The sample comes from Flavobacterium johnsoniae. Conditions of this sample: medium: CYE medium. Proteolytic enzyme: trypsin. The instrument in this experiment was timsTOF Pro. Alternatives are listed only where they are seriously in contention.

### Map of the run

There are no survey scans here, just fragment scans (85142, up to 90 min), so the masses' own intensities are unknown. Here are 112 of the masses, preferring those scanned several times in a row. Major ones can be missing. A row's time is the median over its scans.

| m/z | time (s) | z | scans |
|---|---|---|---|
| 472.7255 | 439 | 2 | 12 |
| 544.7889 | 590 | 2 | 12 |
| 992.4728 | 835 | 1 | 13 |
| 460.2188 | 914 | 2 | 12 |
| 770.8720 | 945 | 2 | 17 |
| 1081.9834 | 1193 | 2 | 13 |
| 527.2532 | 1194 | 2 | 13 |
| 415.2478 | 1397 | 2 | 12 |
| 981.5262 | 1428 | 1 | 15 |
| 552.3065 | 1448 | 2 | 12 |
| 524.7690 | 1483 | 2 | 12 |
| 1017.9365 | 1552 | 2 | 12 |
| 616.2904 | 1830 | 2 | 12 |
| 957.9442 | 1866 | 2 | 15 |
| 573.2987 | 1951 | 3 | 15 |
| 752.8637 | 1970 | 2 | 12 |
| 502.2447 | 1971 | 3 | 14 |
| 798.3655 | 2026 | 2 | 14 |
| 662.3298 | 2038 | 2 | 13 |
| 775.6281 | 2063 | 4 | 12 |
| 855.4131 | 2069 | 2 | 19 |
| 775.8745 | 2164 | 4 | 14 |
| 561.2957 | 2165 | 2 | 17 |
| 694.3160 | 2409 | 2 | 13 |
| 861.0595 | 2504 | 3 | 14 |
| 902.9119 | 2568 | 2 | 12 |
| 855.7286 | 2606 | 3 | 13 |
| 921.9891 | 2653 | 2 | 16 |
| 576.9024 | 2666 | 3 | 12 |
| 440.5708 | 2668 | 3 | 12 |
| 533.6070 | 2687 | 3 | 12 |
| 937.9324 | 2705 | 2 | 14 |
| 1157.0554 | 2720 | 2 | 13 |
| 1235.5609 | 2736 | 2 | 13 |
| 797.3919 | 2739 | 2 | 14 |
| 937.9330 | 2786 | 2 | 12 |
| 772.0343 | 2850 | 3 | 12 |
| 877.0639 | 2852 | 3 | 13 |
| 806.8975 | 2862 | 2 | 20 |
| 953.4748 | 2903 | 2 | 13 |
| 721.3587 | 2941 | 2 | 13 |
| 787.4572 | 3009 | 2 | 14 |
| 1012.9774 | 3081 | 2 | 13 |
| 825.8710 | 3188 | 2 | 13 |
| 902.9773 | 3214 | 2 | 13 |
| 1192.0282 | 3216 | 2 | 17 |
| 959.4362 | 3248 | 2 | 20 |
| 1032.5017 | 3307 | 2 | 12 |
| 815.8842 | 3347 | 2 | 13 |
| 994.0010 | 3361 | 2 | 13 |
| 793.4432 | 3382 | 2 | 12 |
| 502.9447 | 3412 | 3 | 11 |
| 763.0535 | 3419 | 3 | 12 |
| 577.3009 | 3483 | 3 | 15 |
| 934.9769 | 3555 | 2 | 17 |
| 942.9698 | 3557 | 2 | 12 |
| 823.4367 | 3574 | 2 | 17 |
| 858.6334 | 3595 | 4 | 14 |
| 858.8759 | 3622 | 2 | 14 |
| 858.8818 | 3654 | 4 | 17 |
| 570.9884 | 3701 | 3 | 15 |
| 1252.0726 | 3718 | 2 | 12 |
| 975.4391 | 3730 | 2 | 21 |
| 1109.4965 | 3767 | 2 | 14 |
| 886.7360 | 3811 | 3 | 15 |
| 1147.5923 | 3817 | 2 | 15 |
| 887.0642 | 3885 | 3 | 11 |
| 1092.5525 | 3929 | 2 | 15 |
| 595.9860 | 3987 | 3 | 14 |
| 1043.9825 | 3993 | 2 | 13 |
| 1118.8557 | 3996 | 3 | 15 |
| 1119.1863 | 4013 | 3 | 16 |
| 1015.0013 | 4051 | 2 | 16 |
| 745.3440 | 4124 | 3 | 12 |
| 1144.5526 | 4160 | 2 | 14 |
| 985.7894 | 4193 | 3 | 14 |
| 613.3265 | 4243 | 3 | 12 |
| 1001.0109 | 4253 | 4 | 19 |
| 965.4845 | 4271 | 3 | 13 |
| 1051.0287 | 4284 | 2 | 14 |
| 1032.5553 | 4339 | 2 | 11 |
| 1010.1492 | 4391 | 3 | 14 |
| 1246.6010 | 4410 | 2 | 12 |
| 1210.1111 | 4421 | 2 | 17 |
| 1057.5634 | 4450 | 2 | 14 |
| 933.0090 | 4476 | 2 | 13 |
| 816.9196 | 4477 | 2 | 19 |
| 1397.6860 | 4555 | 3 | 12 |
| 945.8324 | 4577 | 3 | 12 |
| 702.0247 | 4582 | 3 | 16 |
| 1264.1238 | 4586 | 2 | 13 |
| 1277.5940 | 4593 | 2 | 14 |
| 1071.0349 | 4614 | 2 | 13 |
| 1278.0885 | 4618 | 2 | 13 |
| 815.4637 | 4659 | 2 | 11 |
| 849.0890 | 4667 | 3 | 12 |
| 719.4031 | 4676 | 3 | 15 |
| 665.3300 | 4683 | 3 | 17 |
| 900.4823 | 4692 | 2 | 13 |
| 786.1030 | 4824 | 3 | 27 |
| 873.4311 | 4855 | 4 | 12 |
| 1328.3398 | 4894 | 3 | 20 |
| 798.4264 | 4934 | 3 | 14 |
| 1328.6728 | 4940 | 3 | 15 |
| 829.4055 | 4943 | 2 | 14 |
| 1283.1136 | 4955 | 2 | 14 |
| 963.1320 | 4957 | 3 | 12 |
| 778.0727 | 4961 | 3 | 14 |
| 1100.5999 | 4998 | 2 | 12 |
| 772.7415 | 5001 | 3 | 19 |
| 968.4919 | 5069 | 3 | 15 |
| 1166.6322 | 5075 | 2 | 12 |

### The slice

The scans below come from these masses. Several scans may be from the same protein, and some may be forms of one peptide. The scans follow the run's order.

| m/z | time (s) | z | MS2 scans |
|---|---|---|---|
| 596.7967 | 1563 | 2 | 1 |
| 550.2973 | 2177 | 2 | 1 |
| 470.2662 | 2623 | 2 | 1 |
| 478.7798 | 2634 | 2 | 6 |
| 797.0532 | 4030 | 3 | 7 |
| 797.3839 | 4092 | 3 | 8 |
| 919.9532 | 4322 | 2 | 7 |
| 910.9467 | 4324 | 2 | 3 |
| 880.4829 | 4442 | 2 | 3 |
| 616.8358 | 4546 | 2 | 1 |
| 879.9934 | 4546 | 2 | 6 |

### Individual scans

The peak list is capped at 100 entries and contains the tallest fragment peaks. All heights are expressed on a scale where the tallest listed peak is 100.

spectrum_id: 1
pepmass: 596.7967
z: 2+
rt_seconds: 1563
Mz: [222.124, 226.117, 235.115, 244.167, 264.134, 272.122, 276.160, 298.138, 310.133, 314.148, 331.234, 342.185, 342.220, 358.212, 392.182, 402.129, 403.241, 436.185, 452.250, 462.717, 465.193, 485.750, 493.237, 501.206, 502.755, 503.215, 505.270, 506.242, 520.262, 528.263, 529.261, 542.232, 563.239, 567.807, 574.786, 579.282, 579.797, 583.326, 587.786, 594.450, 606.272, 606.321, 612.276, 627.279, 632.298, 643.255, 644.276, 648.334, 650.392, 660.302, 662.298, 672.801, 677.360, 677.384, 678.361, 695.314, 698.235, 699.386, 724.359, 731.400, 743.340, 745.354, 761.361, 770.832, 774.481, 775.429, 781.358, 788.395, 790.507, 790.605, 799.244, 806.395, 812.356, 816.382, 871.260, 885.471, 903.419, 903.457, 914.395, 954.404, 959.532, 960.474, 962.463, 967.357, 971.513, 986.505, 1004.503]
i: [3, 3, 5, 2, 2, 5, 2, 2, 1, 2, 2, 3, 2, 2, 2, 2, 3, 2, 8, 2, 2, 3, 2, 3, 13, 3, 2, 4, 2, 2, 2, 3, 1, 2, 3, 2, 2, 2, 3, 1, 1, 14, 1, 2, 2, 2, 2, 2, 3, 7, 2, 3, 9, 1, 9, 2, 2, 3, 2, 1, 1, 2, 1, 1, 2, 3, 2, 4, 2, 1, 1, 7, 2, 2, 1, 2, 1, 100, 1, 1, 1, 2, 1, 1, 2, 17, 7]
Candidates, best first: no confident match

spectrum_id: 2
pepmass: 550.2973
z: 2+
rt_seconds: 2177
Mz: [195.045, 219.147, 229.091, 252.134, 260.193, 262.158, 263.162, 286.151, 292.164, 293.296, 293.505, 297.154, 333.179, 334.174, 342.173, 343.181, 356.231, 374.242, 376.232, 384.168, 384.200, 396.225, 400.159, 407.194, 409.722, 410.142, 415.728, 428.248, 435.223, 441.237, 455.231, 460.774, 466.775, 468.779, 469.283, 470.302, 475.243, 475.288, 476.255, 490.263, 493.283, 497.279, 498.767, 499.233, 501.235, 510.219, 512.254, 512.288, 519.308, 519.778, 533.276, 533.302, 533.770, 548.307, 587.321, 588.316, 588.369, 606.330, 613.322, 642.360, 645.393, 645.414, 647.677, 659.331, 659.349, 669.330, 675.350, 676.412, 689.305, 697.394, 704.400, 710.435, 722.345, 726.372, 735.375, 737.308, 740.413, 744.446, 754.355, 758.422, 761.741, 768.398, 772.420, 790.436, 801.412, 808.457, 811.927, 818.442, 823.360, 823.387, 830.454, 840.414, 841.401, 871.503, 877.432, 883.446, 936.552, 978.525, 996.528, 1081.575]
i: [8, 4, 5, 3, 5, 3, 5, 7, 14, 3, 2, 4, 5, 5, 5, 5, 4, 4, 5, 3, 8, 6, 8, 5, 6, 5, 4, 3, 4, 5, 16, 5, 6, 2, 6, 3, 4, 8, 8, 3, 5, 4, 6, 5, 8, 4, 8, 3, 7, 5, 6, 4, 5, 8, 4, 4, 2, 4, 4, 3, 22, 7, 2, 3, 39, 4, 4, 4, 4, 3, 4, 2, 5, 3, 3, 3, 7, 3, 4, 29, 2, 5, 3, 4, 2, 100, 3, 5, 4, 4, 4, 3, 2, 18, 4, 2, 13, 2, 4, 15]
Candidates, best first:
  NNLVFHDIK (prob. 99%)
From: Arsenate reductase (SAMN05444388_10974, A0A1M6P344)
Marked peaks: b2 at 229.091, y2 at 260.193, b3 at 342.173, y8++ at 493.283, y4 at 512.288, b5 at 588.316, y5 at 659.349, y6-H2O at 740.413, y6 at 758.422, b7-NH3 at 823.360, b7 at 840.414, y7 at 871.503
Likely also present: YKYGITLGGK, 2+, precursor 550.31. Ions: b2 at 292.164, y4 at 374.242, b3 at 455.231, y5 at 475.288, b4 at 512.254, y6 at 588.369, y7 at 645.393, y8 at 808.457, y9 at 936.552

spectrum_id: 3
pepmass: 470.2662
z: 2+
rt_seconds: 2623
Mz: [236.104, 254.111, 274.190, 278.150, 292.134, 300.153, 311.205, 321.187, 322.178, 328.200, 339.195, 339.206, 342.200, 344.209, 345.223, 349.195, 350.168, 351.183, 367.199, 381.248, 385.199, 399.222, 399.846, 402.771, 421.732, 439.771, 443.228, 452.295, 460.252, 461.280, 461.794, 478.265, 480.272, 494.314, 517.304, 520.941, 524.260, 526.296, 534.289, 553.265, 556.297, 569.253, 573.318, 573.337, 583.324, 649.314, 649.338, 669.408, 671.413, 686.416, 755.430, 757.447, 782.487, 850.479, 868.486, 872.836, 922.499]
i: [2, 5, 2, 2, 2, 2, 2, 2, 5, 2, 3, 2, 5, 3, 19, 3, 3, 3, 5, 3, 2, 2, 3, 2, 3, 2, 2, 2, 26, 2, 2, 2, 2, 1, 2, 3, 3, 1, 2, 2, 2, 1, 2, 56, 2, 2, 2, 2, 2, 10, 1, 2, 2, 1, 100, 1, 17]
Candidates, best first:
  AQ[Ammonia-loss]ALLDAVR (prob. 75%)
From: Starch-binding associating with outer membrane (SAMN05444388_101373, A0A1M5GES7), if the peptide is right
Marked peaks: b3-H2O at 236.104, b3 at 254.111, y2 at 274.190, int(LDA) at 300.153, y3-NH3 at 328.200, int(LLD) at 342.200, y3 at 345.223, b4-NH3 at 350.168, b4 at 367.199, int(LDAV) at 399.222, y4-NH3 at 443.228, y4 at 460.252, b5 at 480.272, y5 at 573.337, b7-NH3 at 649.314, y6 at 686.416, y7 at 757.447, y8-H2O at 850.479, y8 at 868.486

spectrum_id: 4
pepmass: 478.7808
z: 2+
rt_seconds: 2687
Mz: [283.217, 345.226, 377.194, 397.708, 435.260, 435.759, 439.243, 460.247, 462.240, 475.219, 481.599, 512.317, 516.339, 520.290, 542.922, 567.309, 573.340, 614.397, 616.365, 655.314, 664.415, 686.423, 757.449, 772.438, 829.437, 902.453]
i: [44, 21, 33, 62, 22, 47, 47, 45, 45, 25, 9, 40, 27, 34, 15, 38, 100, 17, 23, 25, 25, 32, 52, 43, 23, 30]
Candidates, best first:
  AQALLDAVR (prob. 99%)
From: Starch-binding associating with outer membrane (SAMN05444388_101373, A0A1M5GES7)
Marked peaks: y3 at 345.226, y4 at 460.247, y5 at 573.340, y6 at 686.423, y7 at 757.449

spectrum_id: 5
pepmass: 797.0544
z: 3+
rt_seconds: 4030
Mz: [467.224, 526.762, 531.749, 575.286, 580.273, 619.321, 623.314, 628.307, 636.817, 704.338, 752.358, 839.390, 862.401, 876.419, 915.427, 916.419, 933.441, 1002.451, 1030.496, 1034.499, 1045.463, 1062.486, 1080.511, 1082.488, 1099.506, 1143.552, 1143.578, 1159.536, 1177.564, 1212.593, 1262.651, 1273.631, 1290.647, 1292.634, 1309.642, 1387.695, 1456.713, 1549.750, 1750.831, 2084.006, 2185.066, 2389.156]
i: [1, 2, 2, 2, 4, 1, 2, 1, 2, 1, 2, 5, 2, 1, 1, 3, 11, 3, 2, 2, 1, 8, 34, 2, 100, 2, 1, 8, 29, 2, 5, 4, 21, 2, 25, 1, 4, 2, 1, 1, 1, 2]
Candidates, best first:
  GFTANKNEAFPIPYSEFNNTK (prob. 99%)
From: Starch-binding associating with outer membrane (SAMN05444388_101373, A0A1M5GES7)
Marked peaks: b9++ at 467.224, b10-H2O++ at 531.749, b6 at 619.321, y5 at 623.314, b12-H2O++ at 636.817, y6 at 752.358, y7 at 839.390, b8 at 862.401, b9-H2O at 915.427, b9-NH3 at 916.419, b9 at 933.441, y8 at 1002.451, b10 at 1080.511, y9-NH3 at 1082.488, y9 at 1099.506, b11 at 1177.564, y10 at 1212.593, a12 at 1262.651, b12-NH3 at 1273.631, b12 at 1290.647, y11 at 1309.642, b13 at 1387.695, y12 at 1456.713, y18 at 2084.006, y19 at 2185.066, precursor at 2389.156

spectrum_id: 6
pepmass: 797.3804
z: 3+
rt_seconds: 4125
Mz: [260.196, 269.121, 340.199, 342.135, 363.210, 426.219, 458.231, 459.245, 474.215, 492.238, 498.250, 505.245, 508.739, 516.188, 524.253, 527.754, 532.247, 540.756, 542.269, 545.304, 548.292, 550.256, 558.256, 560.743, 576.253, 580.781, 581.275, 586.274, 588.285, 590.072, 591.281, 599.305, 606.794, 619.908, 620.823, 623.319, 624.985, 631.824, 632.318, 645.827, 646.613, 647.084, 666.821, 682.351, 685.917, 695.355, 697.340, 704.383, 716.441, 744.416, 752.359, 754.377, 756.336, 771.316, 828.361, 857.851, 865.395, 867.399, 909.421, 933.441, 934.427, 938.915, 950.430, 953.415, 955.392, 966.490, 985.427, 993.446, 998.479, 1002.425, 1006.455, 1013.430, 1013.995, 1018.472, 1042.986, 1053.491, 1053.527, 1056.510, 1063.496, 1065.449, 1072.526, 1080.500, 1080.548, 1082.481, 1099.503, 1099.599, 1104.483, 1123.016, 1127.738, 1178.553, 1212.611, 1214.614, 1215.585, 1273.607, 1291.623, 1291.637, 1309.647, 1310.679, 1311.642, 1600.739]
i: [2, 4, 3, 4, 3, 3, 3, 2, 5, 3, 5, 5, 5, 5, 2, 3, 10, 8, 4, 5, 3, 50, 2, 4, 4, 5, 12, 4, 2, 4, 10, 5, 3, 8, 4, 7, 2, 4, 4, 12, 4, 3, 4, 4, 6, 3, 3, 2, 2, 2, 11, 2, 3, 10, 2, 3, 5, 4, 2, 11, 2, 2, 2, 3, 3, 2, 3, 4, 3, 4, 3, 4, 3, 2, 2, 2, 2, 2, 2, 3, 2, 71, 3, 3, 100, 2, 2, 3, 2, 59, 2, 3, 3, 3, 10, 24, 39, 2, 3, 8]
Candidates, best first:
  GFTANKNEAFPIPYSEFNNTK selected as M+1 (prob. 75%)
From: Starch-binding associating with outer membrane (SAMN05444388_101373, A0A1M5GES7), if the peptide is right
Marked peaks: y4-H2O at 458.231, b10-NH3++ at 532.247, b10++ at 540.756, y9++ at 550.256, b11-NH3++ at 580.781, y10++ at 606.794, y5 at 623.319, b12++ at 645.827, y6 at 752.359, b9 at 933.441, y8-NH3 at 985.427, y17-NH3++ at 998.479, b10-NH3 at 1063.496, b10 at 1080.500, y9-NH3 at 1082.481, y9 at 1099.503, y10 at 1212.611, b12-NH3 at 1273.607, y11-H2O at 1291.637, y11 at 1309.647

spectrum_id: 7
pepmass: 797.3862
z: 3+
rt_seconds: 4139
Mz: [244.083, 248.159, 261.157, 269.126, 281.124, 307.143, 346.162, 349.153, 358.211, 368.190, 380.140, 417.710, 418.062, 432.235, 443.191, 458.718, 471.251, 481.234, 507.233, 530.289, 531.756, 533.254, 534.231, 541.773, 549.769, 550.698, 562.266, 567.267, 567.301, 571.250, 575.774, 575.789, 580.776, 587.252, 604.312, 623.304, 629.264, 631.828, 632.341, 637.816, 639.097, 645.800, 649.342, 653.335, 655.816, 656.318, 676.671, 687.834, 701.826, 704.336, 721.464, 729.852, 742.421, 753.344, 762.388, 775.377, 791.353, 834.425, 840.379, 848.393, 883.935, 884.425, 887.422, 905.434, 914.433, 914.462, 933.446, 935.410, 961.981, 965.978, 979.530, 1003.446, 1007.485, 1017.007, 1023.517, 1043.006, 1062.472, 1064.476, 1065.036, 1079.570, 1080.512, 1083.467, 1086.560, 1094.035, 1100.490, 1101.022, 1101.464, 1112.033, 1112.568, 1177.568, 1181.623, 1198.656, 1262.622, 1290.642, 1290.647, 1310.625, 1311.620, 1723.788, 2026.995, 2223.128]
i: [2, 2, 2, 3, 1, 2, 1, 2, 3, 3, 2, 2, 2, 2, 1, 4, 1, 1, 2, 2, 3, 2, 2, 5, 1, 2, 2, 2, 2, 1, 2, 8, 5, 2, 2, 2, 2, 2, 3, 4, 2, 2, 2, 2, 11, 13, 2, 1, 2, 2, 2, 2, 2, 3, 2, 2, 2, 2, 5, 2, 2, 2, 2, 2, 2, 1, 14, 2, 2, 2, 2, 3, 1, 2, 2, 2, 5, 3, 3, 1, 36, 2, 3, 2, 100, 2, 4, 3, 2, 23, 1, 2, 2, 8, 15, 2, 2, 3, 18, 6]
Relative to scan 5, this peptide measures about 1.00 Da heavier. Recurring here: scan 5's b9, b10, b11 and b12. Shifted by that mass: that scan's y6 to 753.344, y7 to 840.379, y8 to 1003.446, y9 to 1100.490, y11 to 1310.625.
Candidates, best first:
  GFTANKNEAFPIPYSEFNN[Deamidated]TK (prob. 65%)
  GFTANKNEAFPIPYSEFN[Deamidated]NTK (prob. 25%)
The doubt is over which residue is modified.
From: Starch-binding associating with outer membrane (SAMN05444388_101373, A0A1M5GES7)
Marked peaks (top candidate): y2 at 248.159, y3-NH3 at 346.162, int(FPI) at 358.211, b9-NH3++ at 458.718, b10-H2O++ at 531.756, b11-NH3++ at 580.776, y11++ at 655.816, y11++ isotope at 656.318, y6 at 753.344, y7 at 840.379, b16++ at 883.935, b9 at 933.446, y8 at 1003.446, y17++ at 1007.485, y18++ at 1043.006, b10 at 1080.512, y9-NH3 at 1083.467, y9 at 1100.490, b11 at 1177.568, b12 at 1290.647, y11 at 1310.625, y11 isotope at 1311.620

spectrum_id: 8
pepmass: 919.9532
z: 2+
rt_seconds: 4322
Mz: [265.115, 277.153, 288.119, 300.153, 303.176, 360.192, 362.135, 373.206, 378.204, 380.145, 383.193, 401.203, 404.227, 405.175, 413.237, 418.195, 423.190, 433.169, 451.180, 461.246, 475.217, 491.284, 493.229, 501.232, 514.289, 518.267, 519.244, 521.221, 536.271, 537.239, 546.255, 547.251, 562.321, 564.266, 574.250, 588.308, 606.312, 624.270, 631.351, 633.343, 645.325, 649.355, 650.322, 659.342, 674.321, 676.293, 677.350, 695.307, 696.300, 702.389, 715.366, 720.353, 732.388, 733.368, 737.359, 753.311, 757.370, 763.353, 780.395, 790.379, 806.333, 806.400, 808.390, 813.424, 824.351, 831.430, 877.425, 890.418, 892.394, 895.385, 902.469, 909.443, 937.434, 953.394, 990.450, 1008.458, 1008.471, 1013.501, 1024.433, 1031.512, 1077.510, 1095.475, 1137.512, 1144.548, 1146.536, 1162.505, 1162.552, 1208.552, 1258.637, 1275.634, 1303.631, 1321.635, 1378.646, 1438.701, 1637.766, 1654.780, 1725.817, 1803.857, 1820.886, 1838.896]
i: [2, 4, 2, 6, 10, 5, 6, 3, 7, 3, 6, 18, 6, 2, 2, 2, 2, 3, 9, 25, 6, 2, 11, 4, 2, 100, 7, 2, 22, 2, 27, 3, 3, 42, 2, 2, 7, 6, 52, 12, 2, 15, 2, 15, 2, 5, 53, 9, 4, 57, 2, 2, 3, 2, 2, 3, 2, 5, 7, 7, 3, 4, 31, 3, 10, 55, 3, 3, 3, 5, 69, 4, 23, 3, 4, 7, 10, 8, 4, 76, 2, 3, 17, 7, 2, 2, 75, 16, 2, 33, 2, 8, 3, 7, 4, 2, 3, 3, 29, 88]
Candidates, best first:
  LADTYLMEAEALGGTGAR (prob. 99%)
From: Starch-binding associating with outer membrane (SAMN05444388_101373, A0A1M5GES7)
Marked peaks: int(YL) at 277.153, int(ADT) at 288.119, b3 at 300.153, y3 at 303.176, int(TYL-H2O) at 360.192, int(DTY-H2O) at 362.135, a4 at 373.206, int(TYL) at 378.204, int(DTY) at 380.145, b4-H2O at 383.193, b4 at 401.203, y4 at 404.227, int(ADTY) at 451.180, y5 at 461.246, int(DTYL) at 493.229, y6 at 518.267, a5 at 536.271, int(YLME) at 537.239, b5-H2O at 546.255, b5 at 564.266, y7 at 631.351, a6 at 649.355, b6-H2O at 659.342, b6 at 677.350, y8 at 702.389, a7 at 780.395, b7-H2O at 790.379, b7 at 808.390, y9-H2O at 813.424, y9 at 831.430, y10 at 902.469, a8 at 909.443, b8 at 937.434, b9 at 1008.471, y11-H2O at 1013.501, y11 at 1031.512, b10 at 1137.512, y12-H2O at 1144.548, y12 at 1162.552, b11 at 1208.552, y13 at 1275.634, b12-H2O at 1303.631, b12 at 1321.635, b13 at 1378.646, y14 at 1438.701, y16 at 1654.780, y17 at 1725.817, precursor at 1838.896

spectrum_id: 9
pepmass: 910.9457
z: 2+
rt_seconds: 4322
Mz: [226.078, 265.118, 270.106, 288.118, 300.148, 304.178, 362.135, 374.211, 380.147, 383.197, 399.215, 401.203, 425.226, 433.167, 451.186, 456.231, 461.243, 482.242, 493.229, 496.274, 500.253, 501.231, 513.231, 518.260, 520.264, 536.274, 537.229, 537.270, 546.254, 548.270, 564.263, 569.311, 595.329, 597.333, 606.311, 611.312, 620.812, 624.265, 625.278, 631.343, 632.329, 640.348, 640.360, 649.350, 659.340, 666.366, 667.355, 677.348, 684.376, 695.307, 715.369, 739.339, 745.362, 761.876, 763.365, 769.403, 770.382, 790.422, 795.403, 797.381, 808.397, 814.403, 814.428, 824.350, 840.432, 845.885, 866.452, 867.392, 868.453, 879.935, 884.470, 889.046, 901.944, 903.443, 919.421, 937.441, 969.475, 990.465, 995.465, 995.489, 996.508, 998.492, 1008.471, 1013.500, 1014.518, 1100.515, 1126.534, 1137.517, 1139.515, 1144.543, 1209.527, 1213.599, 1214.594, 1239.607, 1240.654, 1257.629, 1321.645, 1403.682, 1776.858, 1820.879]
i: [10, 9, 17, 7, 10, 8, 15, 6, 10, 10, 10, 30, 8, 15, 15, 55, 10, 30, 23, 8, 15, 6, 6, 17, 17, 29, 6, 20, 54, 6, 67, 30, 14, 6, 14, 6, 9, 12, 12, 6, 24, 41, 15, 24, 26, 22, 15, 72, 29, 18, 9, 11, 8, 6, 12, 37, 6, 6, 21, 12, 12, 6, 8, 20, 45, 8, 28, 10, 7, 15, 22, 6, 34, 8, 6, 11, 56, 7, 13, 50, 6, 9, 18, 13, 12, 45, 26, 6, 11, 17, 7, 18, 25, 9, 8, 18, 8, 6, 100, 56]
Candidates, best first: unassigned

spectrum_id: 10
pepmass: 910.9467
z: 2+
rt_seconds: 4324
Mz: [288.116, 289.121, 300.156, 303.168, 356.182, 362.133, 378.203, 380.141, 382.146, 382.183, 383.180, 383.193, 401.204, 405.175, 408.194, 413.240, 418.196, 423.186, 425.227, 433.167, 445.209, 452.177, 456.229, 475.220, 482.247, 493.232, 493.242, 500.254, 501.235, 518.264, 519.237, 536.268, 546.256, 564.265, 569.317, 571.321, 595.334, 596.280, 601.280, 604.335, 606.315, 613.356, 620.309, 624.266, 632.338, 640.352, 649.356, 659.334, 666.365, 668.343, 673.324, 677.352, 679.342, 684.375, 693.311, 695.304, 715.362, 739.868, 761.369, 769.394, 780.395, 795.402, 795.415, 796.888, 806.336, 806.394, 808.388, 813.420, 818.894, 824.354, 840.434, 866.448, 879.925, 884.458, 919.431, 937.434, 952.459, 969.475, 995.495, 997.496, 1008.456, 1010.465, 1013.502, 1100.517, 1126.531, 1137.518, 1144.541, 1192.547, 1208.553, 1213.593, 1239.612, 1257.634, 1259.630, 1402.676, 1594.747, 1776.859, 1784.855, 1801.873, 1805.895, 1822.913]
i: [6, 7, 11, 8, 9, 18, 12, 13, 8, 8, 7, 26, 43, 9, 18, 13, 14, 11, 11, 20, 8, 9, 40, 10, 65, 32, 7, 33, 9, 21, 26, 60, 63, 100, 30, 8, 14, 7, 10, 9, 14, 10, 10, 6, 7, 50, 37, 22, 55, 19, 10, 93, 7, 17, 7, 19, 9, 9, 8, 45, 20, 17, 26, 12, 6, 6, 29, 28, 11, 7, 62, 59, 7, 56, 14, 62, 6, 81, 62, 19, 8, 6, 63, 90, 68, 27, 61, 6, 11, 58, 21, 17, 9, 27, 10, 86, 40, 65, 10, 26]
Relative to scan 8, this peptide measures about 18.01 Da lighter. Recurring here: scan 8's b4, b5, b6, b7, b8, b9, b10 and b11. Shifted by that mass: scan 8's y6 to 500.254, y8 to 684.375, y9 to 813.420, y10 to 884.458, y11 to 1013.502.
Candidates, best first:
  LADTYLMEAEALGGT[Dehydrated]GAR (prob. 80%)
From: Starch-binding associating with outer membrane (SAMN05444388_101373, A0A1M5GES7), if the peptide is right
Marked peaks: b3 at 300.156, int(TYL) at 378.203, b4-H2O at 383.193, b4 at 401.204, int(YLM) at 408.194, y5-H2O at 425.227, int(LMEA) at 445.209, y6-H2O at 482.247, int(DTYL) at 493.232, y6 at 500.254, a5 at 536.268, b5-H2O at 546.256, b5 at 564.265, y7-H2O at 595.334, y13-H2O++ at 620.309, a6 at 649.356, b6-H2O at 659.334, y8-H2O at 666.365, b6 at 677.352, y8 at 684.375, y15++ at 761.369, a7 at 780.395, y9-H2O at 795.415, b7 at 808.388, y9 at 813.420, y16++ at 818.894, y10-H2O at 866.448, y10 at 884.458, b8-H2O at 919.431, b8 at 937.434, y11-H2O at 995.495, b9 at 1008.456, y11 at 1013.502, y12-H2O at 1126.531, b10 at 1137.518, y12 at 1144.541, b11 at 1208.553, y13-H2O at 1239.612, y13 at 1257.634, y14-H2O at 1402.676

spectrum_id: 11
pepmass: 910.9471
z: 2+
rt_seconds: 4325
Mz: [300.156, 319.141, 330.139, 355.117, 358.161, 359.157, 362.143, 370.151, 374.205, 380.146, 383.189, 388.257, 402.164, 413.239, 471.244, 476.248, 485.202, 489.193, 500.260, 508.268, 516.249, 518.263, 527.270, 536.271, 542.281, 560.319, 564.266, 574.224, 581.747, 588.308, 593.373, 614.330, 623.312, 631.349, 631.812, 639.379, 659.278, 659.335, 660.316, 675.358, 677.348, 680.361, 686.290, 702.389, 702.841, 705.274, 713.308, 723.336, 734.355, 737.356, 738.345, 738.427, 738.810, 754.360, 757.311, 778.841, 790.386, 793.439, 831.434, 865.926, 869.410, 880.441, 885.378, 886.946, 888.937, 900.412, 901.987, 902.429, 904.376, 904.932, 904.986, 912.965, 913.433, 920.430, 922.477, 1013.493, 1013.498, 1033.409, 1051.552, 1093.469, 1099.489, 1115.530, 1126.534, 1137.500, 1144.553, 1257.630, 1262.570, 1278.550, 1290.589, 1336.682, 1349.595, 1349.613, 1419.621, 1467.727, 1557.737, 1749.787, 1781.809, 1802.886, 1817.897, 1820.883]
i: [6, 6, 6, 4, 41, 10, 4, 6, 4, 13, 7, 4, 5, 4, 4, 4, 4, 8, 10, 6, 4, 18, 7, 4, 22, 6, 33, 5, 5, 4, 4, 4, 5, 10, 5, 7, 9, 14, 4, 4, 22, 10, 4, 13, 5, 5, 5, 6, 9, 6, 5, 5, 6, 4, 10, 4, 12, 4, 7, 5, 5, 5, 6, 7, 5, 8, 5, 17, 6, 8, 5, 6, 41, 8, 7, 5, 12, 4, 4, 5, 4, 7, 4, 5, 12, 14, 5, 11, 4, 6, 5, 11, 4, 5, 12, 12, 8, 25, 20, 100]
Candidates, best first:
  LADTYLME[Dehydrated]AEALGGTGAR (prob. 35%)
From: Starch-binding associating with outer membrane (SAMN05444388_101373, A0A1M5GES7), if the peptide is right
Marked peaks: b3 at 300.156, int(DTY) at 380.146, b4-H2O at 383.189, y6-H2O at 500.260, y6 at 518.263, a5 at 536.271, b5 at 564.266, y7-NH3 at 614.330, y7 at 631.349, b6-H2O at 659.335, b6 at 677.348, y8 at 702.389, b7-H2O at 790.386, y9 at 831.434, precursor-NH3++ at 902.429, y11 at 1013.498, y12-H2O at 1126.534, y12 at 1144.553, y13 at 1257.630, b16-H2O at 1557.737, precursor at 1820.883

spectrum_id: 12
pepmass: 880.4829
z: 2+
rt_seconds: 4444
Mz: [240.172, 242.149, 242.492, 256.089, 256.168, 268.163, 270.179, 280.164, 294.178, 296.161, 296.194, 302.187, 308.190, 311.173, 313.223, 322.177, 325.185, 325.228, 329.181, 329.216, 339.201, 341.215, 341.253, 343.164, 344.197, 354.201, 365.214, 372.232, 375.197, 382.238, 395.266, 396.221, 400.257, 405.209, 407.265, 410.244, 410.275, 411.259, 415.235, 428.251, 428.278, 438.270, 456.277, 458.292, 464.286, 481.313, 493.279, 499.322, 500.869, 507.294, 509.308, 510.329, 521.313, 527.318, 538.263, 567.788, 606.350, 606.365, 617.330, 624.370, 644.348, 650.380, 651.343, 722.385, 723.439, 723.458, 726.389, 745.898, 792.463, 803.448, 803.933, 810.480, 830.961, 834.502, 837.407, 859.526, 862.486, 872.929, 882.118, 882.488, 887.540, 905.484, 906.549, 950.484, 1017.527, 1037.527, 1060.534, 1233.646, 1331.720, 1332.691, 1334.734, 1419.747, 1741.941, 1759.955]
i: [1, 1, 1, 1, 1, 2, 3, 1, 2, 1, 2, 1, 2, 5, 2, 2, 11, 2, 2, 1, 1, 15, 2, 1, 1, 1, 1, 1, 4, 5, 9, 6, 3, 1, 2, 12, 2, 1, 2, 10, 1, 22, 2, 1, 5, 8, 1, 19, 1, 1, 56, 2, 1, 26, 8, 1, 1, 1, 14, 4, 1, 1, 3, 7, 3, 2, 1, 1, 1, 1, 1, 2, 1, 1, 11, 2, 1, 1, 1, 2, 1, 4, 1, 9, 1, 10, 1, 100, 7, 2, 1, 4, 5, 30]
Candidates, best first:
  VGLASVPVSLN[Deamidated]AIYAER (prob. 99%)
From: Starch-binding associating with outer membrane (SAMN05444388_101373, A0A1M5GES7)
Marked peaks: int(GLA) at 242.149, b3 at 270.179, int(VPV) at 296.194, a4 at 313.223, int(GLAS) at 329.181, b4 at 341.215, y3 at 375.197, a5 at 400.257, b5-H2O at 410.244, b5 at 428.251, a6 at 499.322, b6-H2O at 509.308, b6 at 527.318, y4 at 538.263, b7-H2O at 606.365, y11++ at 617.330, b7 at 624.370, y5 at 651.343, y6 at 722.385, b8 at 723.439, y14++ at 745.898, b9-H2O at 792.463, b9 at 810.480, y16++ at 830.961, y7 at 837.407, y8 at 950.484, y9 at 1037.527, y11 at 1233.646, y12 at 1332.691, y13 at 1419.747, precursor at 1759.955

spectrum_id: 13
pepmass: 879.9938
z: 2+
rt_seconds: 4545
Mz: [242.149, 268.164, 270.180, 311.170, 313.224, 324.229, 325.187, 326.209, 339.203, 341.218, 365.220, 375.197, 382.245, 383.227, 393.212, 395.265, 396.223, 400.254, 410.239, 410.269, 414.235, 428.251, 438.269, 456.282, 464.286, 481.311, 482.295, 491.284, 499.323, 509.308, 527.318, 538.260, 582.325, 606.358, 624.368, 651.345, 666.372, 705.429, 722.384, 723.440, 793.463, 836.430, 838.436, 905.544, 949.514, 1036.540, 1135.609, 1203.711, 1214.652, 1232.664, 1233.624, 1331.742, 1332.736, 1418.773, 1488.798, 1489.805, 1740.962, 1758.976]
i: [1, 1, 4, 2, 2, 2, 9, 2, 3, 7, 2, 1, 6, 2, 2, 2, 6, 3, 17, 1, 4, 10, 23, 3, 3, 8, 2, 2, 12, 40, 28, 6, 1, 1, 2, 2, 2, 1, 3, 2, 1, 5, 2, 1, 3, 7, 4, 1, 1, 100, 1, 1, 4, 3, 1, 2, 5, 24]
Relative to scan 12, the neutral mass is about 0.98 Da lighter. Recurring here: scan 12's b5, b6, b7, b8, y3, y4, y5 and y6. Shifted by that mass: scan 12's y7 to 836.430, y8 to 949.514, y9 to 1036.540, y11 to 1232.664, y12 to 1331.742.
Candidates, best first:
  VGLASVPVSLNAIYAER (prob. 99%)
From: Starch-binding associating with outer membrane (SAMN05444388_101373, A0A1M5GES7)
Marked peaks: int(GLA) at 242.149, b3 at 270.180, a4 at 313.224, b4 at 341.218, y3 at 375.197, int(SVPV) at 383.227, a5 at 400.254, b5-H2O at 410.239, int(VSLN) at 414.235, b5 at 428.251, a6 at 499.323, b6-H2O at 509.308, b6 at 527.318, y4 at 538.260, int(PVSLNA) at 582.325, b7-H2O at 606.358, b7 at 624.368, y5 at 651.345, y12++ at 666.372, b8-H2O at 705.429, y6 at 722.384, b8 at 723.440, y7 at 836.430, b10-H2O at 905.544, y8 at 949.514, y9 at 1036.540, y10 at 1135.609, b13-H2O at 1203.711, y11-H2O at 1214.652, y11 at 1232.664, y12 at 1331.742, y13 at 1418.773, y14 at 1489.805, precursor at 1758.976

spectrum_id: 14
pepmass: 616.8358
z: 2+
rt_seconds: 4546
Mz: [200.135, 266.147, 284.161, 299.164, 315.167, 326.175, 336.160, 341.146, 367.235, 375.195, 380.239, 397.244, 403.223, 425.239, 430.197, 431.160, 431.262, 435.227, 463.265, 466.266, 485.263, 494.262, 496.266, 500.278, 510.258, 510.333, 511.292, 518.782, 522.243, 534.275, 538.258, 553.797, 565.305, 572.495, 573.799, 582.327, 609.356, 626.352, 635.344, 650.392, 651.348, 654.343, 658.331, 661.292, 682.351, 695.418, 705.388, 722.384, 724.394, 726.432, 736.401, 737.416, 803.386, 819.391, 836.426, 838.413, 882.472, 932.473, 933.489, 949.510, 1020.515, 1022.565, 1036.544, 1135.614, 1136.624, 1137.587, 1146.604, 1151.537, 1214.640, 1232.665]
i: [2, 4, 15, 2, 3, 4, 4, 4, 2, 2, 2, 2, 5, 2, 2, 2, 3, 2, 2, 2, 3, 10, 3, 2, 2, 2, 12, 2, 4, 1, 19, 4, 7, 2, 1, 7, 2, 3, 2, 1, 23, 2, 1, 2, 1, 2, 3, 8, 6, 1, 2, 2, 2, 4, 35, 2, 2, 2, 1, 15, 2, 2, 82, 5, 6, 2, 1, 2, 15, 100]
Against scan 13, the neutral mass is about 526.32 Da lighter. The peaks in common include that scan's y3, y4, y5, y6, y7, y8, y9 and y10.
Candidates, best first:
  PVSLNAIYAER (prob. 99%)
From: Starch-binding associating with outer membrane (SAMN05444388_101373, A0A1M5GES7)
Marked peaks: b3-H2O at 266.147, b3 at 284.161, int(SLN) at 315.167, y5++ at 326.175, y3 at 375.195, b4 at 397.244, b5-NH3 at 494.262, y9-NH3++ at 510.258, b5 at 511.292, y9++ at 518.782, y4 at 538.258, b6-NH3 at 565.305, b6 at 582.327, y5 at 651.348, b7 at 695.418, y6 at 722.384, y7-NH3 at 819.391, y7 at 836.426, y8-NH3 at 932.473, y8 at 949.510, y9 at 1036.544, y10 at 1135.614, y10 isotope at 1136.624, precursor at 1232.665

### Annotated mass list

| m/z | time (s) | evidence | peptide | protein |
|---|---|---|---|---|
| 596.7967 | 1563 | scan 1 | no label | - |
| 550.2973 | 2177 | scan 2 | NNLVFHDIK | Arsenate reductase (A0A1M6P344) |
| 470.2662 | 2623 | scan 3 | AQ[Ammonia-loss]ALLDAVR (uncertain) | Starch-binding associating with outer membrane (A0A1M5GES7), if the peptide is right |
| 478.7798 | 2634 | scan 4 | AQALLDAVR | Starch-binding associating with outer membrane (A0A1M5GES7) |
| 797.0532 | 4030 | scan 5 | GFTANKNEAFPIPYSEFNNTK | Starch-binding associating with outer membrane (A0A1M5GES7) |
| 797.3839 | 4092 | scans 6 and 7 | GFTANKNEAFPIPYSEFNNTK selected as M+1 (uncertain) | Starch-binding associating with outer membrane (A0A1M5GES7), if the peptide is right |
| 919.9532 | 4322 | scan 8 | LADTYLMEAEALGGTGAR | Starch-binding associating with outer membrane (A0A1M5GES7) |
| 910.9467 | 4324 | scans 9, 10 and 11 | LADTYLMEAEALGGT[Dehydrated]GAR (uncertain) | Starch-binding associating with outer membrane (A0A1M5GES7), if the peptide is right |
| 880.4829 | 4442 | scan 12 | VGLASVPVSLN[Deamidated]AIYAER | Starch-binding associating with outer membrane (A0A1M5GES7) |
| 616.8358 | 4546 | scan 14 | PVSLNAIYAER | Starch-binding associating with outer membrane (A0A1M5GES7) |
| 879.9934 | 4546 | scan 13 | VGLASVPVSLNAIYAER | Starch-binding associating with outer membrane (A0A1M5GES7) |

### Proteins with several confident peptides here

- Scans 4, 5, 7, 8, 12, 13 and 14: 5 peptides of Starch-binding associating with outer membrane (SAMN05444388_101373, A0A1M5GES7). These scans cover residues 411-437, 440-456 and 484-504 of its 511 residues. Scans 3, 6, 10 and 11 may belong here too.